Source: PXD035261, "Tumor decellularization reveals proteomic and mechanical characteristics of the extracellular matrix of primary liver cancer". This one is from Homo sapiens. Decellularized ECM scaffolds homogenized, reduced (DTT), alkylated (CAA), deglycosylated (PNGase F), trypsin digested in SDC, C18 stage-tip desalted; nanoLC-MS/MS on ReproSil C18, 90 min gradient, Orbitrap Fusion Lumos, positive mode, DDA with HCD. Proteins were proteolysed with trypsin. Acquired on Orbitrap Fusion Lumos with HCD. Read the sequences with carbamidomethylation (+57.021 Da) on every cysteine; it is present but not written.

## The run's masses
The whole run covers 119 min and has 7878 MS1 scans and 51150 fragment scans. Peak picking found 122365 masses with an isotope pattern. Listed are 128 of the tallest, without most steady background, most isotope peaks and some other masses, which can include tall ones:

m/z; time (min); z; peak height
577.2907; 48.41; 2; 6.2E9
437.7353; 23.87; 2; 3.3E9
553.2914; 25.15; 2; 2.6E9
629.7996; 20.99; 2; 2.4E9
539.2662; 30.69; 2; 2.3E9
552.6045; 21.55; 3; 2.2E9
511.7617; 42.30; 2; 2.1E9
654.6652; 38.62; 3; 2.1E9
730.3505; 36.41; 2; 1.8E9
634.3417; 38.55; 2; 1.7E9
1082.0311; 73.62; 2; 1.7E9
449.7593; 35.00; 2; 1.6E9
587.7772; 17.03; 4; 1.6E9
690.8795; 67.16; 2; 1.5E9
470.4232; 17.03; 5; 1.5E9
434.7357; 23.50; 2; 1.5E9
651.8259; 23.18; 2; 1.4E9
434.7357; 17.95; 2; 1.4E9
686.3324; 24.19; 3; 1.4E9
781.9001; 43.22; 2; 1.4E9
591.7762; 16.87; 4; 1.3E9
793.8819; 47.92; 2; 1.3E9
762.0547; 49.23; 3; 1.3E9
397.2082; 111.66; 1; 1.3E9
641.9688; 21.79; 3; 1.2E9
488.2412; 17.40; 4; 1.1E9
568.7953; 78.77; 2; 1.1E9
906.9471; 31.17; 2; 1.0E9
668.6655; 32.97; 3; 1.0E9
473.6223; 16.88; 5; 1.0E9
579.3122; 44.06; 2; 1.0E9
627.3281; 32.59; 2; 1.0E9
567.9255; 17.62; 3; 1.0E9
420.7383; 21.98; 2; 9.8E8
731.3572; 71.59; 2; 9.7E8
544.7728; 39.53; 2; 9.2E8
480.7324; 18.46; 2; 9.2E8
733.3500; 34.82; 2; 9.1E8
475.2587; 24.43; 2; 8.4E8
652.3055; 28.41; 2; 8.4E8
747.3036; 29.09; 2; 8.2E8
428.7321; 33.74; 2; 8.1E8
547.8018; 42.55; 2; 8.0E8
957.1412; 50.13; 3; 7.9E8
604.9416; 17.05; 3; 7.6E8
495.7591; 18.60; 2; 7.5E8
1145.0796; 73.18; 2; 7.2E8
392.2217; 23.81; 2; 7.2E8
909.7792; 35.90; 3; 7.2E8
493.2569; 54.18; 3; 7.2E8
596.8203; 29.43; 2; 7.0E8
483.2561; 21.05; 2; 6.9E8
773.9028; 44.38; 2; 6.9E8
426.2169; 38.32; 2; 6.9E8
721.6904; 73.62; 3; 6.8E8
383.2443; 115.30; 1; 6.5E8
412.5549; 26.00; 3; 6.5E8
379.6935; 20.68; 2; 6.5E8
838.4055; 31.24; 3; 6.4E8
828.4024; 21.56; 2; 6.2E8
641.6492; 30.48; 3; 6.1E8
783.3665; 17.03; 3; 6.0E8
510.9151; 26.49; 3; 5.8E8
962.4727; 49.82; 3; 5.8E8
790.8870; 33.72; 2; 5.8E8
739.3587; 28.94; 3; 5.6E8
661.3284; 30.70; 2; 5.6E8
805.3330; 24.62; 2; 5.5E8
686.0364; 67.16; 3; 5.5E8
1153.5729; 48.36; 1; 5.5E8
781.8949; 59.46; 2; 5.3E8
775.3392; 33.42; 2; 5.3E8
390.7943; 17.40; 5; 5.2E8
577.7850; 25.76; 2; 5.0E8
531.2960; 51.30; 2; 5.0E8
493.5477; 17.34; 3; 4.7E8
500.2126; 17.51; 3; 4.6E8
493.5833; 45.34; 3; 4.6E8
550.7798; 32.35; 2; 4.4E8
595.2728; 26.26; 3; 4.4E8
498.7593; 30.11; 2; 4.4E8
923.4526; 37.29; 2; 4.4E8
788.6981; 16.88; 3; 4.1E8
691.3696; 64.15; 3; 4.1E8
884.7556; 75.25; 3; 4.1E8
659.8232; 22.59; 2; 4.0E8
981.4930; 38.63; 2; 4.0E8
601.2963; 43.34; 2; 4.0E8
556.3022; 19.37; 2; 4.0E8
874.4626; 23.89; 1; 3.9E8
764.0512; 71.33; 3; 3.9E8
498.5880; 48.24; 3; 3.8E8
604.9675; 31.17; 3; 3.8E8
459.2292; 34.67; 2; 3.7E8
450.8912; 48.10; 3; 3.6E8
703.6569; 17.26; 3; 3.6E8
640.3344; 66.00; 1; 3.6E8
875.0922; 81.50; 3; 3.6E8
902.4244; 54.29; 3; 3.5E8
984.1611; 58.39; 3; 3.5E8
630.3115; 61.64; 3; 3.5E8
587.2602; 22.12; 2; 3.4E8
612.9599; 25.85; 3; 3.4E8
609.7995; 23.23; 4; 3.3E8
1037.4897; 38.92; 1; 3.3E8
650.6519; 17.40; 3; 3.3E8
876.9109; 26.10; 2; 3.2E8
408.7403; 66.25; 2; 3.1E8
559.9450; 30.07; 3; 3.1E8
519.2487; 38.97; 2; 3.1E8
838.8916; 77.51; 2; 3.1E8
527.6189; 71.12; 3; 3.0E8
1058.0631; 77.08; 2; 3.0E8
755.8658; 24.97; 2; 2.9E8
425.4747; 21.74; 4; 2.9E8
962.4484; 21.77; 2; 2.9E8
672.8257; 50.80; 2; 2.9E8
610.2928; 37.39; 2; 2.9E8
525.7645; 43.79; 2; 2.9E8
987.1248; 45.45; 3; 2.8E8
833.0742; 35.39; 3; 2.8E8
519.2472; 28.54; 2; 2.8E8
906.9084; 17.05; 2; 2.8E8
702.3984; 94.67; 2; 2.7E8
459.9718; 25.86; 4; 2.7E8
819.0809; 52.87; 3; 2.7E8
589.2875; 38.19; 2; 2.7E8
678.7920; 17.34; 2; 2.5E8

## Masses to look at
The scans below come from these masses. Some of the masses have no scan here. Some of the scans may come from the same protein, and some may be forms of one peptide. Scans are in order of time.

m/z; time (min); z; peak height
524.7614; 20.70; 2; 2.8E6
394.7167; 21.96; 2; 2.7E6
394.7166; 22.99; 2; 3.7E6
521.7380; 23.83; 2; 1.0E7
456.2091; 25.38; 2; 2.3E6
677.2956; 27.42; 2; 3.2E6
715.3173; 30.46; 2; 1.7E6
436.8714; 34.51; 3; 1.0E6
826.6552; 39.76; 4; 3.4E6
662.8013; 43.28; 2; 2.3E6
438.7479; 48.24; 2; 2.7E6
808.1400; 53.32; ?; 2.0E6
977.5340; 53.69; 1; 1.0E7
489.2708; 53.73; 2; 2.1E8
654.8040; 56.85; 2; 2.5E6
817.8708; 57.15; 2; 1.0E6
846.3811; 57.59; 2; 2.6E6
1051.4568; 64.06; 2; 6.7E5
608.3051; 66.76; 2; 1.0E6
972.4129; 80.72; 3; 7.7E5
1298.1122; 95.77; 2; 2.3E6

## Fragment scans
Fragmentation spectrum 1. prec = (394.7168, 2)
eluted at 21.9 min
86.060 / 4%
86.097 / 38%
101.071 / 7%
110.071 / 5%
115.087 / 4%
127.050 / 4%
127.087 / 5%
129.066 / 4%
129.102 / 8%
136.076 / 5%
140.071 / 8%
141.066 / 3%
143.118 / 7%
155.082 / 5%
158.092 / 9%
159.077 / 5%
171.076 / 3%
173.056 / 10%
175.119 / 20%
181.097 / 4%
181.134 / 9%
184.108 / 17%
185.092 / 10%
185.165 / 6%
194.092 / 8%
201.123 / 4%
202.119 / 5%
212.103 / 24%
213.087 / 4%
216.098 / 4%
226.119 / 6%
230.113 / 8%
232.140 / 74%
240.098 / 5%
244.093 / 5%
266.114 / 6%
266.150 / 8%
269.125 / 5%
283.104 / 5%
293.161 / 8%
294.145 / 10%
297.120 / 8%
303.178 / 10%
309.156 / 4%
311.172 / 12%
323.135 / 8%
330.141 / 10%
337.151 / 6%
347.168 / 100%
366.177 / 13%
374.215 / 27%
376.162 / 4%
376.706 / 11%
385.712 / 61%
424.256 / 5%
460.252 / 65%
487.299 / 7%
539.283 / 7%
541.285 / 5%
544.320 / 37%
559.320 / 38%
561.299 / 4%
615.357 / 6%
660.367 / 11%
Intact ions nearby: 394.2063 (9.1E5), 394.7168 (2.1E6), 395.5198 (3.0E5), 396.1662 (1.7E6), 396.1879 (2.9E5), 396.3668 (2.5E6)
Candidates:
  QTVIDGR - firm, 99%
Assigned peaks: {"y1": 175.119, "y2": 232.140, "y3": 347.168, "y4": 460.252, "y5": 559.320, "y6": 660.367, "b2": 230.113, "y1-NH3": 158.092, "y3-NH3": 330.141, "b2-H2O": 212.103, "b2-NH3": 213.087, "b3-H2O": 311.172, "b4-H2O": 424.256, "b5-H2O": 539.283, "a1": 101.071, "a2": 202.119, "parent-H2O 2+": 385.712, "int(DG)": 173.056, "int(TV)": 201.123, "Imm-L/I": 86.097}

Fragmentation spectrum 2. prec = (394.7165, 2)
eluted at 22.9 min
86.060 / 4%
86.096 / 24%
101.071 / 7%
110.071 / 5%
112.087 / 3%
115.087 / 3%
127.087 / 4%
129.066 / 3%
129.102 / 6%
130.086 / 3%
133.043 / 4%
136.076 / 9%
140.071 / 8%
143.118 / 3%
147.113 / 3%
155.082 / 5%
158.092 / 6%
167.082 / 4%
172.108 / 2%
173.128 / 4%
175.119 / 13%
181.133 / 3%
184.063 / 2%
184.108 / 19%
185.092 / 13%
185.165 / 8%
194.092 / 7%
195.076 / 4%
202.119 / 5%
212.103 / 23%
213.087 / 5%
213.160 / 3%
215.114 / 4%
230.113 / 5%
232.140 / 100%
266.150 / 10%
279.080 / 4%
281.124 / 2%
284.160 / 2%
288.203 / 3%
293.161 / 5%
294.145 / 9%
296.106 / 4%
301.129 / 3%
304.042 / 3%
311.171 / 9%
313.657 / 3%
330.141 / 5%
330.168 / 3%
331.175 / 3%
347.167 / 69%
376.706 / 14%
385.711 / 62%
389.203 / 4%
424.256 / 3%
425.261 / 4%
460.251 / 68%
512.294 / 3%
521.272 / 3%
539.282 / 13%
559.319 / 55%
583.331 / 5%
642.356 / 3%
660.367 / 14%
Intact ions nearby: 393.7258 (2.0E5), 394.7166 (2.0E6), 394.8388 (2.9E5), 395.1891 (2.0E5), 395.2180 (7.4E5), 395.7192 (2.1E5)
The same precursor as scan 1. Recurring here: that scan's b2, y1, y2, y3, y4, y5 and y6.
Candidates:
  QTVIDGR - firm, 99%
Assigned peaks: {"y1": 175.119, "y2": 232.140, "y3": 347.167, "y4": 460.251, "y5": 559.319, "y6": 660.367, "b2": 230.113, "y1-NH3": 158.092, "y2-NH3": 215.114, "y3-NH3": 330.141, "y6-H2O": 642.356, "b2-H2O": 212.103, "b2-NH3": 213.087, "b3-H2O": 311.171, "b4-H2O": 424.256, "b5-H2O": 539.282, "a1": 101.071, "a2": 202.119, "parent-H2O 2+": 385.711, "int(VI-CO)": 185.165, "int(VI)": 213.160, "Imm-L/I": 86.096, "Imm-R-NH3": 112.087}

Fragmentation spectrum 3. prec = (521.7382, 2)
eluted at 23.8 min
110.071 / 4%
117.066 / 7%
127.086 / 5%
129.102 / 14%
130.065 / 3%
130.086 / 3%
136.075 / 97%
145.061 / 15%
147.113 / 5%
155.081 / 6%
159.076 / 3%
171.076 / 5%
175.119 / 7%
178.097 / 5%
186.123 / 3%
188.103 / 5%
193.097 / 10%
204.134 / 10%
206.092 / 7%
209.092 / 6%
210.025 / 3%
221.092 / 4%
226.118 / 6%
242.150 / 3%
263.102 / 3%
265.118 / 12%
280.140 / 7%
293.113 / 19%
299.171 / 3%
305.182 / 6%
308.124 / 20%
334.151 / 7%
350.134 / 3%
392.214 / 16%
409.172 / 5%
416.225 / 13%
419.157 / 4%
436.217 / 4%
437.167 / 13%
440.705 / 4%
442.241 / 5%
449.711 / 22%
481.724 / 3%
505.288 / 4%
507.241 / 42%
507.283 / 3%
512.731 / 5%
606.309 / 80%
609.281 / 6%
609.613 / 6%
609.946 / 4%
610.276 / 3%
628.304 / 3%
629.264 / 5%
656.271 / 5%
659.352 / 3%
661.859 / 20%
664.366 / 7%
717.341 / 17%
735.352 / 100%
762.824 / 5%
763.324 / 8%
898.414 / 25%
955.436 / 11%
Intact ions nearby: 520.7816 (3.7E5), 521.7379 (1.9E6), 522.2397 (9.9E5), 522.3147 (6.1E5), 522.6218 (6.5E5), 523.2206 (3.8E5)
Candidates:
  SGYEVDSTGK - firm, 99%
Assigned peaks: {"y1": 147.113, "y2": 204.134, "y3": 305.182, "y4": 392.214, "y5": 507.241, "y6": 606.309, "y7": 735.352, "y8": 898.414, "y8 2+": 449.711, "y9": 955.436, "b2": 145.061, "b3": 308.124, "b4": 437.167, "y1-H2O": 129.102, "y1-NH3": 130.086, "y2-H2O": 186.123, "y7-H2O": 717.341, "y8-H2O 2+": 440.705, "b4-H2O": 419.157, "a2": 117.066, "a4": 409.172, "parent-H2O 2+": 512.731, "int(TG)": 159.076, "int(GY-CO)": 193.097, "int(GY)": 221.092, "int(YE-CO)": 265.118, "int(YE)": 293.113, "int(GYE)": 350.134, "Imm-Y": 136.075}

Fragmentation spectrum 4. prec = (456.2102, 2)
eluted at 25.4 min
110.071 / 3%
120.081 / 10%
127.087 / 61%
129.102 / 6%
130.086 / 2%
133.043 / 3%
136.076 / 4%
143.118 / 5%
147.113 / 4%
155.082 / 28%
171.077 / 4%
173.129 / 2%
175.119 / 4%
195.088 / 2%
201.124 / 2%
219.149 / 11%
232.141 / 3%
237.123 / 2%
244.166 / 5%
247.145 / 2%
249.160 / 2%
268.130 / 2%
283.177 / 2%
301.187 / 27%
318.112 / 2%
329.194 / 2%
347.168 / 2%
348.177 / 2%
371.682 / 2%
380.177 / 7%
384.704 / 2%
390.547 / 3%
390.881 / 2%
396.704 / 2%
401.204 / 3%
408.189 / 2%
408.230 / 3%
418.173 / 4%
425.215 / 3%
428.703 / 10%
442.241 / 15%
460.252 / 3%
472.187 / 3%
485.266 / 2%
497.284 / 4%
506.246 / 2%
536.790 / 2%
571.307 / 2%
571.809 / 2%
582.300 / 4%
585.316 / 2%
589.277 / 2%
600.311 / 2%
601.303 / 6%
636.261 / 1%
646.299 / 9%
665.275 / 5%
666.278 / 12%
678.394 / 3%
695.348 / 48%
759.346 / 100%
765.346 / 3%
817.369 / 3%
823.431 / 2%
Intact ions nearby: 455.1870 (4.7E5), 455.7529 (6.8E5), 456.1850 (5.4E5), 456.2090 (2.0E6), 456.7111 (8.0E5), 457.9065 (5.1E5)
Candidates:
  FVCTCPK - speculative, 30%
Assigned peaks: {"y1": 147.113, "y2": 244.166, "y5": 665.275, "b2": 247.145, "y1-H2O": 129.102, "y1-NH3": 130.086, "a2": 219.149, "Imm-F": 120.081, "Imm-C(cam)": 133.043}

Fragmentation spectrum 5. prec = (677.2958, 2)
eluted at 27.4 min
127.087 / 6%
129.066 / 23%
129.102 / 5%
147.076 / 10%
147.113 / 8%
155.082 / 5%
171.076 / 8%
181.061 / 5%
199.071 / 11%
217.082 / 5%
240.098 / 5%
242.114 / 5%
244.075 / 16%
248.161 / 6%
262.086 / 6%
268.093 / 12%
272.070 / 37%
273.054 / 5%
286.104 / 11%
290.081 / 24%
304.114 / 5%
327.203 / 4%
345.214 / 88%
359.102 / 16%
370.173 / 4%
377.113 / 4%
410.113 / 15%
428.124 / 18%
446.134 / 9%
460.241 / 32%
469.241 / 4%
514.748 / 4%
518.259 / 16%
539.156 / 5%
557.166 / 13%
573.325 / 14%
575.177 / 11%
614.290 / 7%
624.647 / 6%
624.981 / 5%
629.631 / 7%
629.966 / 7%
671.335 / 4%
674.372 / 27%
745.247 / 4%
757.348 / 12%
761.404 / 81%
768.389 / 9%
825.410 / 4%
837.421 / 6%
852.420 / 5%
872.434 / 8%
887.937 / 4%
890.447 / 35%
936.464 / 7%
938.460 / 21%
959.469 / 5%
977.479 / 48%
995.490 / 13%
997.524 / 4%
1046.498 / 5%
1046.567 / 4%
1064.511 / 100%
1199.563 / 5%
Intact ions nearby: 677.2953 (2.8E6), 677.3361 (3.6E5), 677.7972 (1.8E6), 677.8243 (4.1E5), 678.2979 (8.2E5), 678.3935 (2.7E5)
Candidates:
  ECSSESTLDPTK - firm, 99%
Assigned peaks: {"y1": 147.113, "y2": 248.161, "y3": 345.214, "y4": 460.241, "y5": 573.325, "y6": 674.372, "y7": 761.404, "y8": 890.447, "y9": 977.479, "y10": 1064.511, "b2": 290.081, "b3": 377.113, "y1-H2O": 129.102, "y3-H2O": 327.203, "y8-H2O": 872.434, "y9-H2O": 959.469, "y10-H2O": 1046.498, "b2-H2O": 272.070, "b3-H2O": 359.102, "b4-H2O": 446.134, "b5-H2O": 575.177, "a2": 262.086, "int(SE-H2O)": 199.071, "int(SE)": 217.082, "int(SSE-H2O)": 286.104, "int(SSE)": 304.114}

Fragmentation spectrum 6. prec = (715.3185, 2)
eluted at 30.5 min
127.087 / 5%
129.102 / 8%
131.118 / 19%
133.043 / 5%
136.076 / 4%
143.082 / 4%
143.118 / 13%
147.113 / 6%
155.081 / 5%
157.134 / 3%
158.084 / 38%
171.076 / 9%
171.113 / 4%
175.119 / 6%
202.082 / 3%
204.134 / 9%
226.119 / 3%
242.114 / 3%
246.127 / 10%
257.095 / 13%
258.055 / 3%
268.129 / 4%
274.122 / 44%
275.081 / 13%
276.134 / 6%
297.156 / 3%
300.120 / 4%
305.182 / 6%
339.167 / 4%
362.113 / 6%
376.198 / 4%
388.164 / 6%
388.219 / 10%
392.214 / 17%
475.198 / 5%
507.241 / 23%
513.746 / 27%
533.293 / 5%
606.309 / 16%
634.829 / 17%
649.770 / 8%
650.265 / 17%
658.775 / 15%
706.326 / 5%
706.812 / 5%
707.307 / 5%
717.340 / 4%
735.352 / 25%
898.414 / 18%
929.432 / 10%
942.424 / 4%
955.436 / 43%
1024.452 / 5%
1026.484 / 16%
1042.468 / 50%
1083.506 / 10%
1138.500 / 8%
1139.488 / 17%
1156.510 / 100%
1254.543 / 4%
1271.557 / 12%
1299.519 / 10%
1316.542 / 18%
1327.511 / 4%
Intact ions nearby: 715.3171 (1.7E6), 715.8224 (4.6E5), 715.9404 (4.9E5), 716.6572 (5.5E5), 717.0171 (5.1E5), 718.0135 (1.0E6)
Relative to scan 3, the neutral mass is about 387.16 Da heavier. Recurring here: scan 3's y2, y3, y4, y5, y6, y7, y8 and y9.
Candidates:
  ICNSGYEVDSTGK - firm, 99%
Assigned peaks: {"y1": 147.113, "y2": 204.134, "y3": 305.182, "y4": 392.214, "y5": 507.241, "y6": 606.309, "y7": 735.352, "y8": 898.414, "y9": 955.436, "y10": 1042.468, "y11": 1156.510, "y12": 1316.542, "y12 2+": 658.775, "b2": 274.122, "b3": 388.164, "b4": 475.198, "y1-H2O": 129.102, "y7-H2O": 717.340, "y10-H2O": 1024.452, "y11-H2O": 1138.500, "y11-NH3": 1139.488, "y12-NH3": 1299.519, "y12-H2O 2+": 649.770, "y12-NH3 2+": 650.265, "a2": 246.127, "int(NS)": 202.082, "int(CN)": 275.081, "int(CNS)": 362.113, "Imm-C(cam)": 133.043, "Imm-Y": 136.076}

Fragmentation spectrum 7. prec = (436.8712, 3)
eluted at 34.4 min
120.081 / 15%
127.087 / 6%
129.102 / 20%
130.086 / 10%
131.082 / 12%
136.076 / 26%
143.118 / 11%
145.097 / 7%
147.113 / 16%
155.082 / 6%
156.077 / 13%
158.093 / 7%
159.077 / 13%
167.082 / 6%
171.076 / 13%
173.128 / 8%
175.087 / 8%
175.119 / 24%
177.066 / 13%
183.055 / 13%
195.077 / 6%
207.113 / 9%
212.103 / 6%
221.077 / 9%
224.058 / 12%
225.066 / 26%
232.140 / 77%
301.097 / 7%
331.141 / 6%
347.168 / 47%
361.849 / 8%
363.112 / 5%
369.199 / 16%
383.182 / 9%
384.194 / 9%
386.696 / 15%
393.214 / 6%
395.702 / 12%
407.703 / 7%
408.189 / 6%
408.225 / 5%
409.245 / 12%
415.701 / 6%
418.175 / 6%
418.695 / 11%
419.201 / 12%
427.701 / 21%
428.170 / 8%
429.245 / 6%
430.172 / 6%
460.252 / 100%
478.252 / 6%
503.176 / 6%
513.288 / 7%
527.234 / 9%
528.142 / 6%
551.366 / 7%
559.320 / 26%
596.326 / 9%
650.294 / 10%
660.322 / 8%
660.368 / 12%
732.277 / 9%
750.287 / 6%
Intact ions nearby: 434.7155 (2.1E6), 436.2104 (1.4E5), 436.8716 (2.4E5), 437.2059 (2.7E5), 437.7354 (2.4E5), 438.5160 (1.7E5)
Against scan 1, this peptide measures about 520.17 Da heavier. Shared peaks include scan 1's y1, y2, y3, y4, y5 and y6. Shifted by that mass: that scan's b2 to 750.287 (b6 here).
Candidates:
  GTCW[Oxidation]QTVIDGR - fair, 75%
Assigned peaks: {"y1": 175.119, "y2": 232.140, "y3": 347.168, "y4": 460.252, "y5": 559.320, "y6": 660.368, "b2": 159.077, "b6": 750.287, "y1-NH3": 158.093, "b3-H2O": 301.097, "b6-H2O": 732.277, "a2": 131.082, "int(W[Oxidation]Q)": 331.141, "int(CW[Oxidation])": 363.112}

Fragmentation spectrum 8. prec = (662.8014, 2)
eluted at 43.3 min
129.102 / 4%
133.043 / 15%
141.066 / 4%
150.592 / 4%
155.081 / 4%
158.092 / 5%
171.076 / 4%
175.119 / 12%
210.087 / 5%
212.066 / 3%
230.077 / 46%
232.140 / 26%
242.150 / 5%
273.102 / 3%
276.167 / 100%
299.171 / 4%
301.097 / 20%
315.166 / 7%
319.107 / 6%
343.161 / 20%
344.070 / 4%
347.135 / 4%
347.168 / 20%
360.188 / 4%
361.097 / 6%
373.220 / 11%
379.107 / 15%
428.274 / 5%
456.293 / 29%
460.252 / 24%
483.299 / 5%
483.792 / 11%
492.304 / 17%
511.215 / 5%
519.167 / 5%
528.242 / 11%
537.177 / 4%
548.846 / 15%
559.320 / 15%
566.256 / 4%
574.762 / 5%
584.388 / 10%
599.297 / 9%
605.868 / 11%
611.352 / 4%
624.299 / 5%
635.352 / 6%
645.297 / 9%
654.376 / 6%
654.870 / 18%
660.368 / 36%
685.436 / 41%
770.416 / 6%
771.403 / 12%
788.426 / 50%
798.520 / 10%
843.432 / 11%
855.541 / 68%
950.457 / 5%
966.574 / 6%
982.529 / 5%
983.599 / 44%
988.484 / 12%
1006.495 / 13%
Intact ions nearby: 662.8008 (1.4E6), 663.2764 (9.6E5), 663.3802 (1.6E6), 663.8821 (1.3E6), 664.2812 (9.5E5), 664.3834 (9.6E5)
Against scan 1, the neutral mass is about 536.17 Da heavier. Recurring here: that scan's y1, y2, y3, y4, y5 and y6.
Candidates:
  GTCW[Dioxidation]QTVIDGR - good, 90%
Assigned peaks: {"y1": 175.119, "y2": 232.140, "y3": 347.168, "y4": 460.252, "y5": 559.320, "y6": 660.368, "y7": 788.426, "y8": 1006.495, "b3": 319.107, "b4": 537.177, "y1-NH3": 158.092, "y7-H2O": 770.416, "y7-NH3": 771.403, "y8-H2O": 988.484, "y9-H2O 2+": 574.762, "b2-H2O": 141.066, "b3-H2O": 301.097, "b4-H2O": 519.167, "Imm-C(cam)": 133.043}

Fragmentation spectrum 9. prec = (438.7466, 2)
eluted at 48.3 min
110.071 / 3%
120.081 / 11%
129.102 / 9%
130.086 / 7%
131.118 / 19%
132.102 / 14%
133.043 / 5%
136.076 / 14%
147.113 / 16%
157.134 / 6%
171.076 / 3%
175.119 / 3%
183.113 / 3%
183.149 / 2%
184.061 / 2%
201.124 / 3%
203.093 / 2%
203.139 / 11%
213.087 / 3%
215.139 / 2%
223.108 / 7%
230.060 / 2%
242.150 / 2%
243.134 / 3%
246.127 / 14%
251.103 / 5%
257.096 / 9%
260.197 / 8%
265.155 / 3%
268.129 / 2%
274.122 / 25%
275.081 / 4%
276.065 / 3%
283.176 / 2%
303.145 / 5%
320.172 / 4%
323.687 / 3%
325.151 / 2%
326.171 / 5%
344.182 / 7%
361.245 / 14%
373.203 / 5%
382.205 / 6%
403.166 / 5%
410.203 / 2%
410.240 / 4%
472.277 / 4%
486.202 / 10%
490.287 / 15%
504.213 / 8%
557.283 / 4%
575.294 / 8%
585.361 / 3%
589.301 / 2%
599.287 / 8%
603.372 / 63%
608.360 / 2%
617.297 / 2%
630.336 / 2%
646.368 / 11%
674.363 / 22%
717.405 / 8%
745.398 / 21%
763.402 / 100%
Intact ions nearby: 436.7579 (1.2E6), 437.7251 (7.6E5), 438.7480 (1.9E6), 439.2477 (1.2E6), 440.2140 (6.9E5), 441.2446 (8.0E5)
Candidates:
  ICIETIK - firm, 99%
Assigned peaks: {"y1": 147.113, "y2": 260.197, "y3": 361.245, "y4": 490.287, "y5": 603.372, "y6": 763.402, "y6 2+": 382.205, "b2": 274.122, "b5": 617.297, "y1-H2O": 129.102, "y1-NH3": 130.086, "y4-H2O": 472.277, "y5-H2O": 585.361, "y6-H2O": 745.398, "y6-H2O 2+": 373.203, "b5-H2O": 599.287, "a2": 246.127, "a5": 589.301, "int(TI)": 215.139, "int(IE)": 243.134, "int(IET-H2O)": 326.171, "int(IET)": 344.182, "int(CIE)": 403.166, "int(CIET)": 504.213, "Imm-C(cam)": 133.043}

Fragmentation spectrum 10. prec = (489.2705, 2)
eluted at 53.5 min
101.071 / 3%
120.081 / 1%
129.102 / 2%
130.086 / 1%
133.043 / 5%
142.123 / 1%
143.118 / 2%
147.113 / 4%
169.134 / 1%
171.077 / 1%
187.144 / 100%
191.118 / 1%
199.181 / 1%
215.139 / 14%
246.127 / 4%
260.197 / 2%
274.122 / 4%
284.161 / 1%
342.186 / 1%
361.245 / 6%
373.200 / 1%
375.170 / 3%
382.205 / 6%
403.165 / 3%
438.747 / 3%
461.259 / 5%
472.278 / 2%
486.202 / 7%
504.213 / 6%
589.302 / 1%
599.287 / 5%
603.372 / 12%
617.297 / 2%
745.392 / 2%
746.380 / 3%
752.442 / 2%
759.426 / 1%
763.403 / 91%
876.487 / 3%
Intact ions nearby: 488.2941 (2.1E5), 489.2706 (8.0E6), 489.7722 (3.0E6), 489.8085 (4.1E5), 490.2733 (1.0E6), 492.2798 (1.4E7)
Compared with scan 9, the neutral mass is about 101.05 Da heavier. Recurring here: that scan's y1, y2, y3, y5, y6 and y6 2+. Moved by the same mass: that scan's b2 to 375.170 (b3 here).
Candidates:
  TICIETIK - firm, 99%
Assigned peaks: {"y1": 147.113, "y2": 260.197, "y3": 361.245, "y5": 603.372, "y6": 763.403, "y6 2+": 382.205, "y7": 876.487, "y7 2+": 438.747, "b2": 215.139, "b3": 375.170, "b5": 617.297, "y1-H2O": 129.102, "y1-NH3": 130.086, "y4-H2O": 472.278, "y6-H2O": 745.392, "y6-NH3": 746.380, "y6-H2O 2+": 373.200, "b5-H2O": 599.287, "a2": 187.144, "a5": 589.302, "int(IC-CO)": 246.127, "int(IC)": 274.122, "int(CIE)": 403.165, "int(CIET)": 504.213, "Imm-C(cam)": 133.043}

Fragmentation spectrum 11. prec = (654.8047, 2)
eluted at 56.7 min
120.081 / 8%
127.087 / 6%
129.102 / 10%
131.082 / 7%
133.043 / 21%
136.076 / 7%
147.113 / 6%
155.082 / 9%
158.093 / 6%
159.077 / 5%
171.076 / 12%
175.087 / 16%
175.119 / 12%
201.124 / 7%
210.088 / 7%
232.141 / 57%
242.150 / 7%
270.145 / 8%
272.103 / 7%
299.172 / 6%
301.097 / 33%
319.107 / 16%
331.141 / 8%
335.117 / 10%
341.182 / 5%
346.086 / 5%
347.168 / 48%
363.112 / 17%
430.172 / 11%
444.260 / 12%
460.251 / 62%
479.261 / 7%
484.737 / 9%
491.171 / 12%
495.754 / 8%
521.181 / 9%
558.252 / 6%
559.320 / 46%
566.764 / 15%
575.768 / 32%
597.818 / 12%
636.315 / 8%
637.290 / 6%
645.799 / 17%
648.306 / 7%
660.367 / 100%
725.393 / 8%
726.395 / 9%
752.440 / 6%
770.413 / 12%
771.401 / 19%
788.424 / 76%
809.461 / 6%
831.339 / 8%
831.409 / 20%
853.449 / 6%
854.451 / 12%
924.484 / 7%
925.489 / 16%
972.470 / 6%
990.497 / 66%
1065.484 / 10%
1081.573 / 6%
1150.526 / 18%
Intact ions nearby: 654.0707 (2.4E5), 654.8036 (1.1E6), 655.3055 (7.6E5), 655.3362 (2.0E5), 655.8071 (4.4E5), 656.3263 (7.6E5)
Compared with scan 8, the neutral mass is about 15.99 Da lighter. Recurring here: scan 8's b3, y1, y2, y3, y4, y5, y6 and y7. Shifted by that mass: scan 8's b4 to 521.181, y8 to 990.497.
Candidates:
  GTCW[Oxidation]QTVIDGR - good, 90%
Assigned peaks: {"y1": 175.119, "y2": 232.141, "y3": 347.168, "y4": 460.251, "y5": 559.320, "y6": 660.367, "y7": 788.424, "y8": 990.497, "y8 2+": 495.754, "y9": 1150.526, "y9 2+": 575.768, "b2": 159.077, "b3": 319.107, "b4": 521.181, "y1-NH3": 158.093, "y7-H2O": 770.413, "y7-NH3": 771.401, "y9-H2O 2+": 566.764, "b3-H2O": 301.097, "b7-H2O": 831.339, "a2": 131.082, "parent-H2O 2+": 645.799, "int(TV)": 201.124, "int(W[Oxidation]Q)": 331.141, "int(CW[Oxidation]-CO)": 335.117, "int(CW[Oxidation])": 363.112, "int(CW[Oxidation]Q)": 491.171, "Imm-C(cam)": 133.043}

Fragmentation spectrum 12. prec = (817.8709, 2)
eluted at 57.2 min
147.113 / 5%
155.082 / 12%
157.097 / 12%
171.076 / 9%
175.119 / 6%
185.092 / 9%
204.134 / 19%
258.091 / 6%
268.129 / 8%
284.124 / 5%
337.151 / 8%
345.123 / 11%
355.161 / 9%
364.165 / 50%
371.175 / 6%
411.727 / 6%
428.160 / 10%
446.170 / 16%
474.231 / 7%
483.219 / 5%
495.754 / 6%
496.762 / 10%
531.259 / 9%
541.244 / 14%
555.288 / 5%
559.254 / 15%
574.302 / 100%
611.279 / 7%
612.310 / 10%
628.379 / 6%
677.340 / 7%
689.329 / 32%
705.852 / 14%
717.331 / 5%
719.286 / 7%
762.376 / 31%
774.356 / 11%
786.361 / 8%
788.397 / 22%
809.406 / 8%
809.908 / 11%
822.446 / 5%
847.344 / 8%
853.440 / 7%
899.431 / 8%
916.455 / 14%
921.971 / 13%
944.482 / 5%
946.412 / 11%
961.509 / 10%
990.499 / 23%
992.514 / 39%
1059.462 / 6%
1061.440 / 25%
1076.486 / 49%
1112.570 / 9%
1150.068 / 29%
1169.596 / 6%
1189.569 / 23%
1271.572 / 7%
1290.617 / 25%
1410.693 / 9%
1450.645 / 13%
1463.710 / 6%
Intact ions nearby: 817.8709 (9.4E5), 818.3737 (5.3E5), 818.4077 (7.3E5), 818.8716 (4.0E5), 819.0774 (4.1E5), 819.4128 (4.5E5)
Candidates:
  SPCTLCQVDPICGK - firm, 99%
Assigned peaks: {"y1": 147.113, "y2": 204.134, "y3": 364.165, "y5": 574.302, "y6": 689.329, "y7": 788.397, "y8": 916.455, "y9": 1076.486, "y10": 1189.569, "y11": 1290.617, "y12": 1450.645, "y13 2+": 774.356, "b2": 185.092, "b3": 345.123, "b4": 446.170, "b5": 559.254, "b6": 719.286, "b7": 847.344, "b8": 946.412, "b9": 1061.440, "b11": 1271.572, "y8-NH3": 899.431, "y9-NH3": 1059.462, "b4-H2O": 428.160, "b5-H2O": 541.244, "a2": 157.097, "a5": 531.259, "int(PC)": 258.091, "int(PIC)": 371.175}

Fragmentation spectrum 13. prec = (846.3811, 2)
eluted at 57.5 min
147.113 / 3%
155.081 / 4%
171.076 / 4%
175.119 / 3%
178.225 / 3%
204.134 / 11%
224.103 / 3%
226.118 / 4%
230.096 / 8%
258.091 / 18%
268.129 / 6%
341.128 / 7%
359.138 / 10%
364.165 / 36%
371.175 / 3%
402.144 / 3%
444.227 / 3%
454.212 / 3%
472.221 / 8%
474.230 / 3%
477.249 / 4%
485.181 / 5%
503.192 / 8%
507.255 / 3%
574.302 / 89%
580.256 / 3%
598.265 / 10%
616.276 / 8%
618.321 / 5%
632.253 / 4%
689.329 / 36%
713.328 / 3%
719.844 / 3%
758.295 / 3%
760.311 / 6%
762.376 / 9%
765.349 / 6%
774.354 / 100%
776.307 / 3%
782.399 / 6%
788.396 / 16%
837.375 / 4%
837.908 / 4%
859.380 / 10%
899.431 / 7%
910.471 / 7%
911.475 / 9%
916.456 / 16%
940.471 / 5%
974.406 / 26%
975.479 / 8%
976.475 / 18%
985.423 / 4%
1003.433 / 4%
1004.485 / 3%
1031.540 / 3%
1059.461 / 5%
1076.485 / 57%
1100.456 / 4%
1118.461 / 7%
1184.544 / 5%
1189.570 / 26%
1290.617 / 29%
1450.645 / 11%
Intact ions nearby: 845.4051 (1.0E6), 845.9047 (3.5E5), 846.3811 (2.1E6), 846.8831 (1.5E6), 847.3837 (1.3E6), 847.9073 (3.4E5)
Compared with scan 12, this peptide measures about 57.02 Da heavier. The peaks in common include scan 12's y6, y7, y8, y9, y10, y11, y12 and y13 2+. Moved by the same mass: that scan's b3 to 402.144 (b4 here), b4 to 503.192 (b5 here), b5 to 616.276 (b6 here), b6 to 776.307 (b7 here), b8 to 1003.433 (b9 here).
Candidates:
  GSPCTLCQVDPICGK - firm, 99%
Assigned peaks: {"y1": 147.113, "y2": 204.134, "y3": 364.165, "y4": 477.249, "y5": 574.302, "y6": 689.329, "y7": 788.396, "y8": 916.456, "y9": 1076.485, "y10": 1189.570, "y11": 1290.617, "y12": 1450.645, "y13 2+": 774.354, "b4": 402.144, "b5": 503.192, "b6": 616.276, "b7": 776.307, "b9": 1003.433, "b10": 1118.461, "y8-NH3": 899.431, "y9-NH3": 1059.461, "y13-H2O 2+": 765.349, "b3-H2O": 224.103, "b5-H2O": 485.181, "b6-H2O": 598.265, "b7-H2O": 758.295, "b9-H2O": 985.423, "b10-H2O": 1100.456, "parent-H2O 2+": 837.375, "int(PC-CO)": 230.096, "int(PC)": 258.091, "int(PCT-H2O)": 341.128, "int(PCT)": 359.138, "int(PIC)": 371.175, "int(PCTL)": 472.221, "int(PCTLC)": 632.253, "int(PCTLCQ)": 760.311}

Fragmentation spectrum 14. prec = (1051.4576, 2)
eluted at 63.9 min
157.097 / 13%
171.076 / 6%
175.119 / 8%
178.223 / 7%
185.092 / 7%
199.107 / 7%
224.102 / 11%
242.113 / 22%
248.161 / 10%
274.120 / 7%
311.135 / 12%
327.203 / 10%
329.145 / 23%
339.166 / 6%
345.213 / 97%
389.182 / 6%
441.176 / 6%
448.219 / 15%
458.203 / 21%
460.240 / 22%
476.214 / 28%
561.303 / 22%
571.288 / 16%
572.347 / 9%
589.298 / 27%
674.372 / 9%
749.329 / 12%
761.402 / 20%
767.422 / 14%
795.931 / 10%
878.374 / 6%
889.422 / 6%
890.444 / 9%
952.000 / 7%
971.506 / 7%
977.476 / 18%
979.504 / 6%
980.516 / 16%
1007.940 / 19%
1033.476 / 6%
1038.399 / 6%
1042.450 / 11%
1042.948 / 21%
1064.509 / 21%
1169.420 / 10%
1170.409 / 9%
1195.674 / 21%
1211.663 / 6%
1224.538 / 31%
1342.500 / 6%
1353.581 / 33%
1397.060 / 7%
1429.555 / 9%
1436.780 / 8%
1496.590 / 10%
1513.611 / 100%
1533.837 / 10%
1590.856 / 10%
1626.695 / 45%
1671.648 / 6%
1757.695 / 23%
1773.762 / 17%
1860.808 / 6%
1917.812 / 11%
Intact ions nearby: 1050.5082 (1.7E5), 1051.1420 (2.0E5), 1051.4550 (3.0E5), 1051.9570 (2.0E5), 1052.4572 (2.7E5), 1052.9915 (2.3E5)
Compared with scan 5, this peptide measures about 748.32 Da heavier. Recurring here: that scan's y2, y3, y4, y6, y7, y8, y9 and y10. Moved by the same mass: scan 5's b2 to 1038.399 (b9 here).
Candidates:
  SPGSFICECSSESTLDPTK - firm, 99%
Assigned peaks: {"y2": 248.161, "y3": 345.213, "y4": 460.240, "y6": 674.372, "y7": 761.402, "y8": 890.444, "y9": 977.476, "y10": 1064.509, "y11": 1224.538, "y12": 1353.581, "y13": 1513.611, "y14": 1626.695, "y15": 1773.762, "y16": 1860.808, "y17": 1917.812, "y18 2+": 1007.940, "b2": 185.092, "b3": 242.113, "b4": 329.145, "b5": 476.214, "b6": 589.298, "b7": 749.329, "b8": 878.374, "b9": 1038.399, "b16": 1757.695, "y3-H2O": 327.203, "y13-NH3": 1496.590, "b3-H2O": 224.102, "b4-H2O": 311.135, "b5-H2O": 458.203, "b6-H2O": 571.288, "a2": 157.097, "a5": 448.219, "a6": 561.303, "parent-H2O 2+": 1042.450, "parent-NH3 2+": 1042.948, "int(PT)": 199.107, "int(IC)": 274.120, "int(PGSF)": 389.182}

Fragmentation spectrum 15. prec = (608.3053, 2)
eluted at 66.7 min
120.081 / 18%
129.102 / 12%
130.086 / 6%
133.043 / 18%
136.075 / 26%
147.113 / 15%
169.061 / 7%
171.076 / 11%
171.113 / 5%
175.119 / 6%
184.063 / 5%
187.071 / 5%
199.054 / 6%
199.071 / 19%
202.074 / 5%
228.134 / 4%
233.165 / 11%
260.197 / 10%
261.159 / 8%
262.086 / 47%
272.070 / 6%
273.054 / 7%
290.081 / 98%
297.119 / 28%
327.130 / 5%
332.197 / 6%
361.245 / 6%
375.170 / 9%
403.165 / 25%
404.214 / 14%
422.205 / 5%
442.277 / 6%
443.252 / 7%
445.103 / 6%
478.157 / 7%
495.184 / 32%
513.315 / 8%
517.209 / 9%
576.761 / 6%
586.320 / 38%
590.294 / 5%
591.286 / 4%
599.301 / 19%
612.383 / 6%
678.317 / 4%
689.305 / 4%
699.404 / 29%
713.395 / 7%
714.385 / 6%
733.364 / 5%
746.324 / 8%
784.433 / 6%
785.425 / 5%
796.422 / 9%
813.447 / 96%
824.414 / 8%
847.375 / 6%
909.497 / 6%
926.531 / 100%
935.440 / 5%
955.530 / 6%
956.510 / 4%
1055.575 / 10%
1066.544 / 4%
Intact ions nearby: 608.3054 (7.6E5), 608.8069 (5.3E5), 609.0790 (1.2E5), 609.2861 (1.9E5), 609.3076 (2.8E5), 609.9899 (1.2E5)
Candidates:
  CEININ[Ammonia-loss]GATLK - fair, 70%
Assigned peaks: {"y1": 147.113, "y2": 260.197, "y3": 361.245, "y6": 586.320, "y7": 699.404, "y8": 813.447, "y9": 926.531, "y10": 1055.575, "b2": 290.081, "b3": 403.165, "b4": 517.209, "y1-H2O": 129.102, "y1-NH3": 130.086, "y8-NH3": 796.422, "y9-NH3": 909.497, "b2-H2O": 272.070, "a1": 133.043, "a2": 262.086, "a3": 375.170, "parent-H2O 2+": 599.301, "int(IN)": 228.134, "int(N[Ammonia-loss]GAT)": 327.130}

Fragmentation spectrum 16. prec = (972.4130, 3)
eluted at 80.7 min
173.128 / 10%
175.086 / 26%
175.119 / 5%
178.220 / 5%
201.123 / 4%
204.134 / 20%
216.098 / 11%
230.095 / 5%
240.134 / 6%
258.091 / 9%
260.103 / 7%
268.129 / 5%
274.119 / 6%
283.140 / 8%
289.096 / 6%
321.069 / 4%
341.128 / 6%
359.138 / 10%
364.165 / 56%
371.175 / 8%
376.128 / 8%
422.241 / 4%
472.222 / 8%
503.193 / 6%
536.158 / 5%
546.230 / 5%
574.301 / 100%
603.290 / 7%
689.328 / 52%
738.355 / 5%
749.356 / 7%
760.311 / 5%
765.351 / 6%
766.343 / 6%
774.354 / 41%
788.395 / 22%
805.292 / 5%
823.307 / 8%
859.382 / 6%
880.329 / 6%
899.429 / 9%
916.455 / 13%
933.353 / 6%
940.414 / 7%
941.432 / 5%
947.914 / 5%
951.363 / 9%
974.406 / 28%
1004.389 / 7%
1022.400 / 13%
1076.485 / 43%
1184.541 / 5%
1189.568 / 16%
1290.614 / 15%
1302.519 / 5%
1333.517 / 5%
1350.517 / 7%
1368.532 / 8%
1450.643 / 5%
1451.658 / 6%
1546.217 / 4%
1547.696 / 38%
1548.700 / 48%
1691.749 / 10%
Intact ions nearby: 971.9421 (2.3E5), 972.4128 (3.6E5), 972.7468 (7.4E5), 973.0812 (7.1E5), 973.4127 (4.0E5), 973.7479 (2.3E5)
Relative to scan 13, this peptide measures about 1223.47 Da heavier. Recurring here: scan 13's y6, y7, y8, y9, y10, y11, y12 and y13 2+.
Candidates:
  SQCCSSLGAAW[Oxidation]GSPCTLCQVDPICGK - good, 90%
Assigned peaks: {"y2": 204.134, "y3": 364.165, "y5": 574.301, "y6": 689.328, "y7": 788.395, "y8": 916.455, "y9": 1076.485, "y10": 1189.568, "y11": 1290.614, "y12": 1450.643, "y13": 1547.696, "y13 2+": 774.354, "y15": 1691.749, "b2": 216.098, "b3": 376.128, "b4": 536.158, "b7": 823.307, "b8": 880.329, "b9": 951.363, "b10": 1022.400, "b13": 1368.532, "y8-NH3": 899.429, "y13-H2O 2+": 765.351, "b7-H2O": 805.292, "b9-H2O": 933.353, "b10-H2O": 1004.389, "b13-H2O": 1350.517, "int(SL-CO)": 173.128, "int(SL)": 201.123, "int(PC-CO)": 230.095, "int(PC)": 258.091, "int(W[Oxidation]G)": 260.103, "int(AW[Oxidation])": 274.119, "int(QC)": 289.096, "int(CC)": 321.069, "int(PCT-H2O)": 341.128, "int(PCT)": 359.138, "int(PIC)": 371.175, "int(PCTL)": 472.222, "int(CQVD)": 503.193, "int(PCTLCQ)": 760.311, "y12 isotope": 1451.658, "y13 isotope": 1548.700}

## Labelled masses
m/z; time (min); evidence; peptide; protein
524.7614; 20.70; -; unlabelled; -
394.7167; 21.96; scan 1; QTVIDGR; FBN1
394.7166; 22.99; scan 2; QTVIDGR; FBN1
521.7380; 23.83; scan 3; SGYEVDSTGK; FBN1
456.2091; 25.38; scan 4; FVCTCPK (only a guess); FBN1, if the peptide is right
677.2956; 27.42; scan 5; ECSSESTLDPTK; FBN1
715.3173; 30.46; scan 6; ICNSGYEVDSTGK; FBN1
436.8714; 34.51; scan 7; GTCW[Oxidation]QTVIDGR (uncertain); FBN1, if the peptide is right
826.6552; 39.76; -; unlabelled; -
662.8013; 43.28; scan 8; GTCW[Dioxidation]QTVIDGR; FBN1
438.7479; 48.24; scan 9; ICIETIK; FBN1
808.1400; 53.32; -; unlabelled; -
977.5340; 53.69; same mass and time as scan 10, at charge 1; TICIETIK; FBN1
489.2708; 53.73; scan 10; TICIETIK; FBN1
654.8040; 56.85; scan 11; GTCW[Oxidation]QTVIDGR; FBN1
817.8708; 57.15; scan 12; SPCTLCQVDPICGK; FBN1
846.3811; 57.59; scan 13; GSPCTLCQVDPICGK; FBN1
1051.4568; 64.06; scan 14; SPGSFICECSSESTLDPTK; FBN1
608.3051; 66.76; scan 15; CEININ[Ammonia-loss]GATLK (uncertain); FBN1, if the peptide is right
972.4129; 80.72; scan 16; SQCCSSLGAAW[Oxidation]GSPCTLCQVDPICGK; FBN1
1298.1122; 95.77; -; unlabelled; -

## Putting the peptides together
- Scans 1, 2, 3, 5, 6, 8, 9, 10, 11, 12, 13, 14 and 16: 11 peptides of Fibrillin-1 (FBN1, P35555). These scans cover residues 749-761, 824-861 and 873-898 of its 2871 residues. Scans 4, 7 and 15 may belong here too.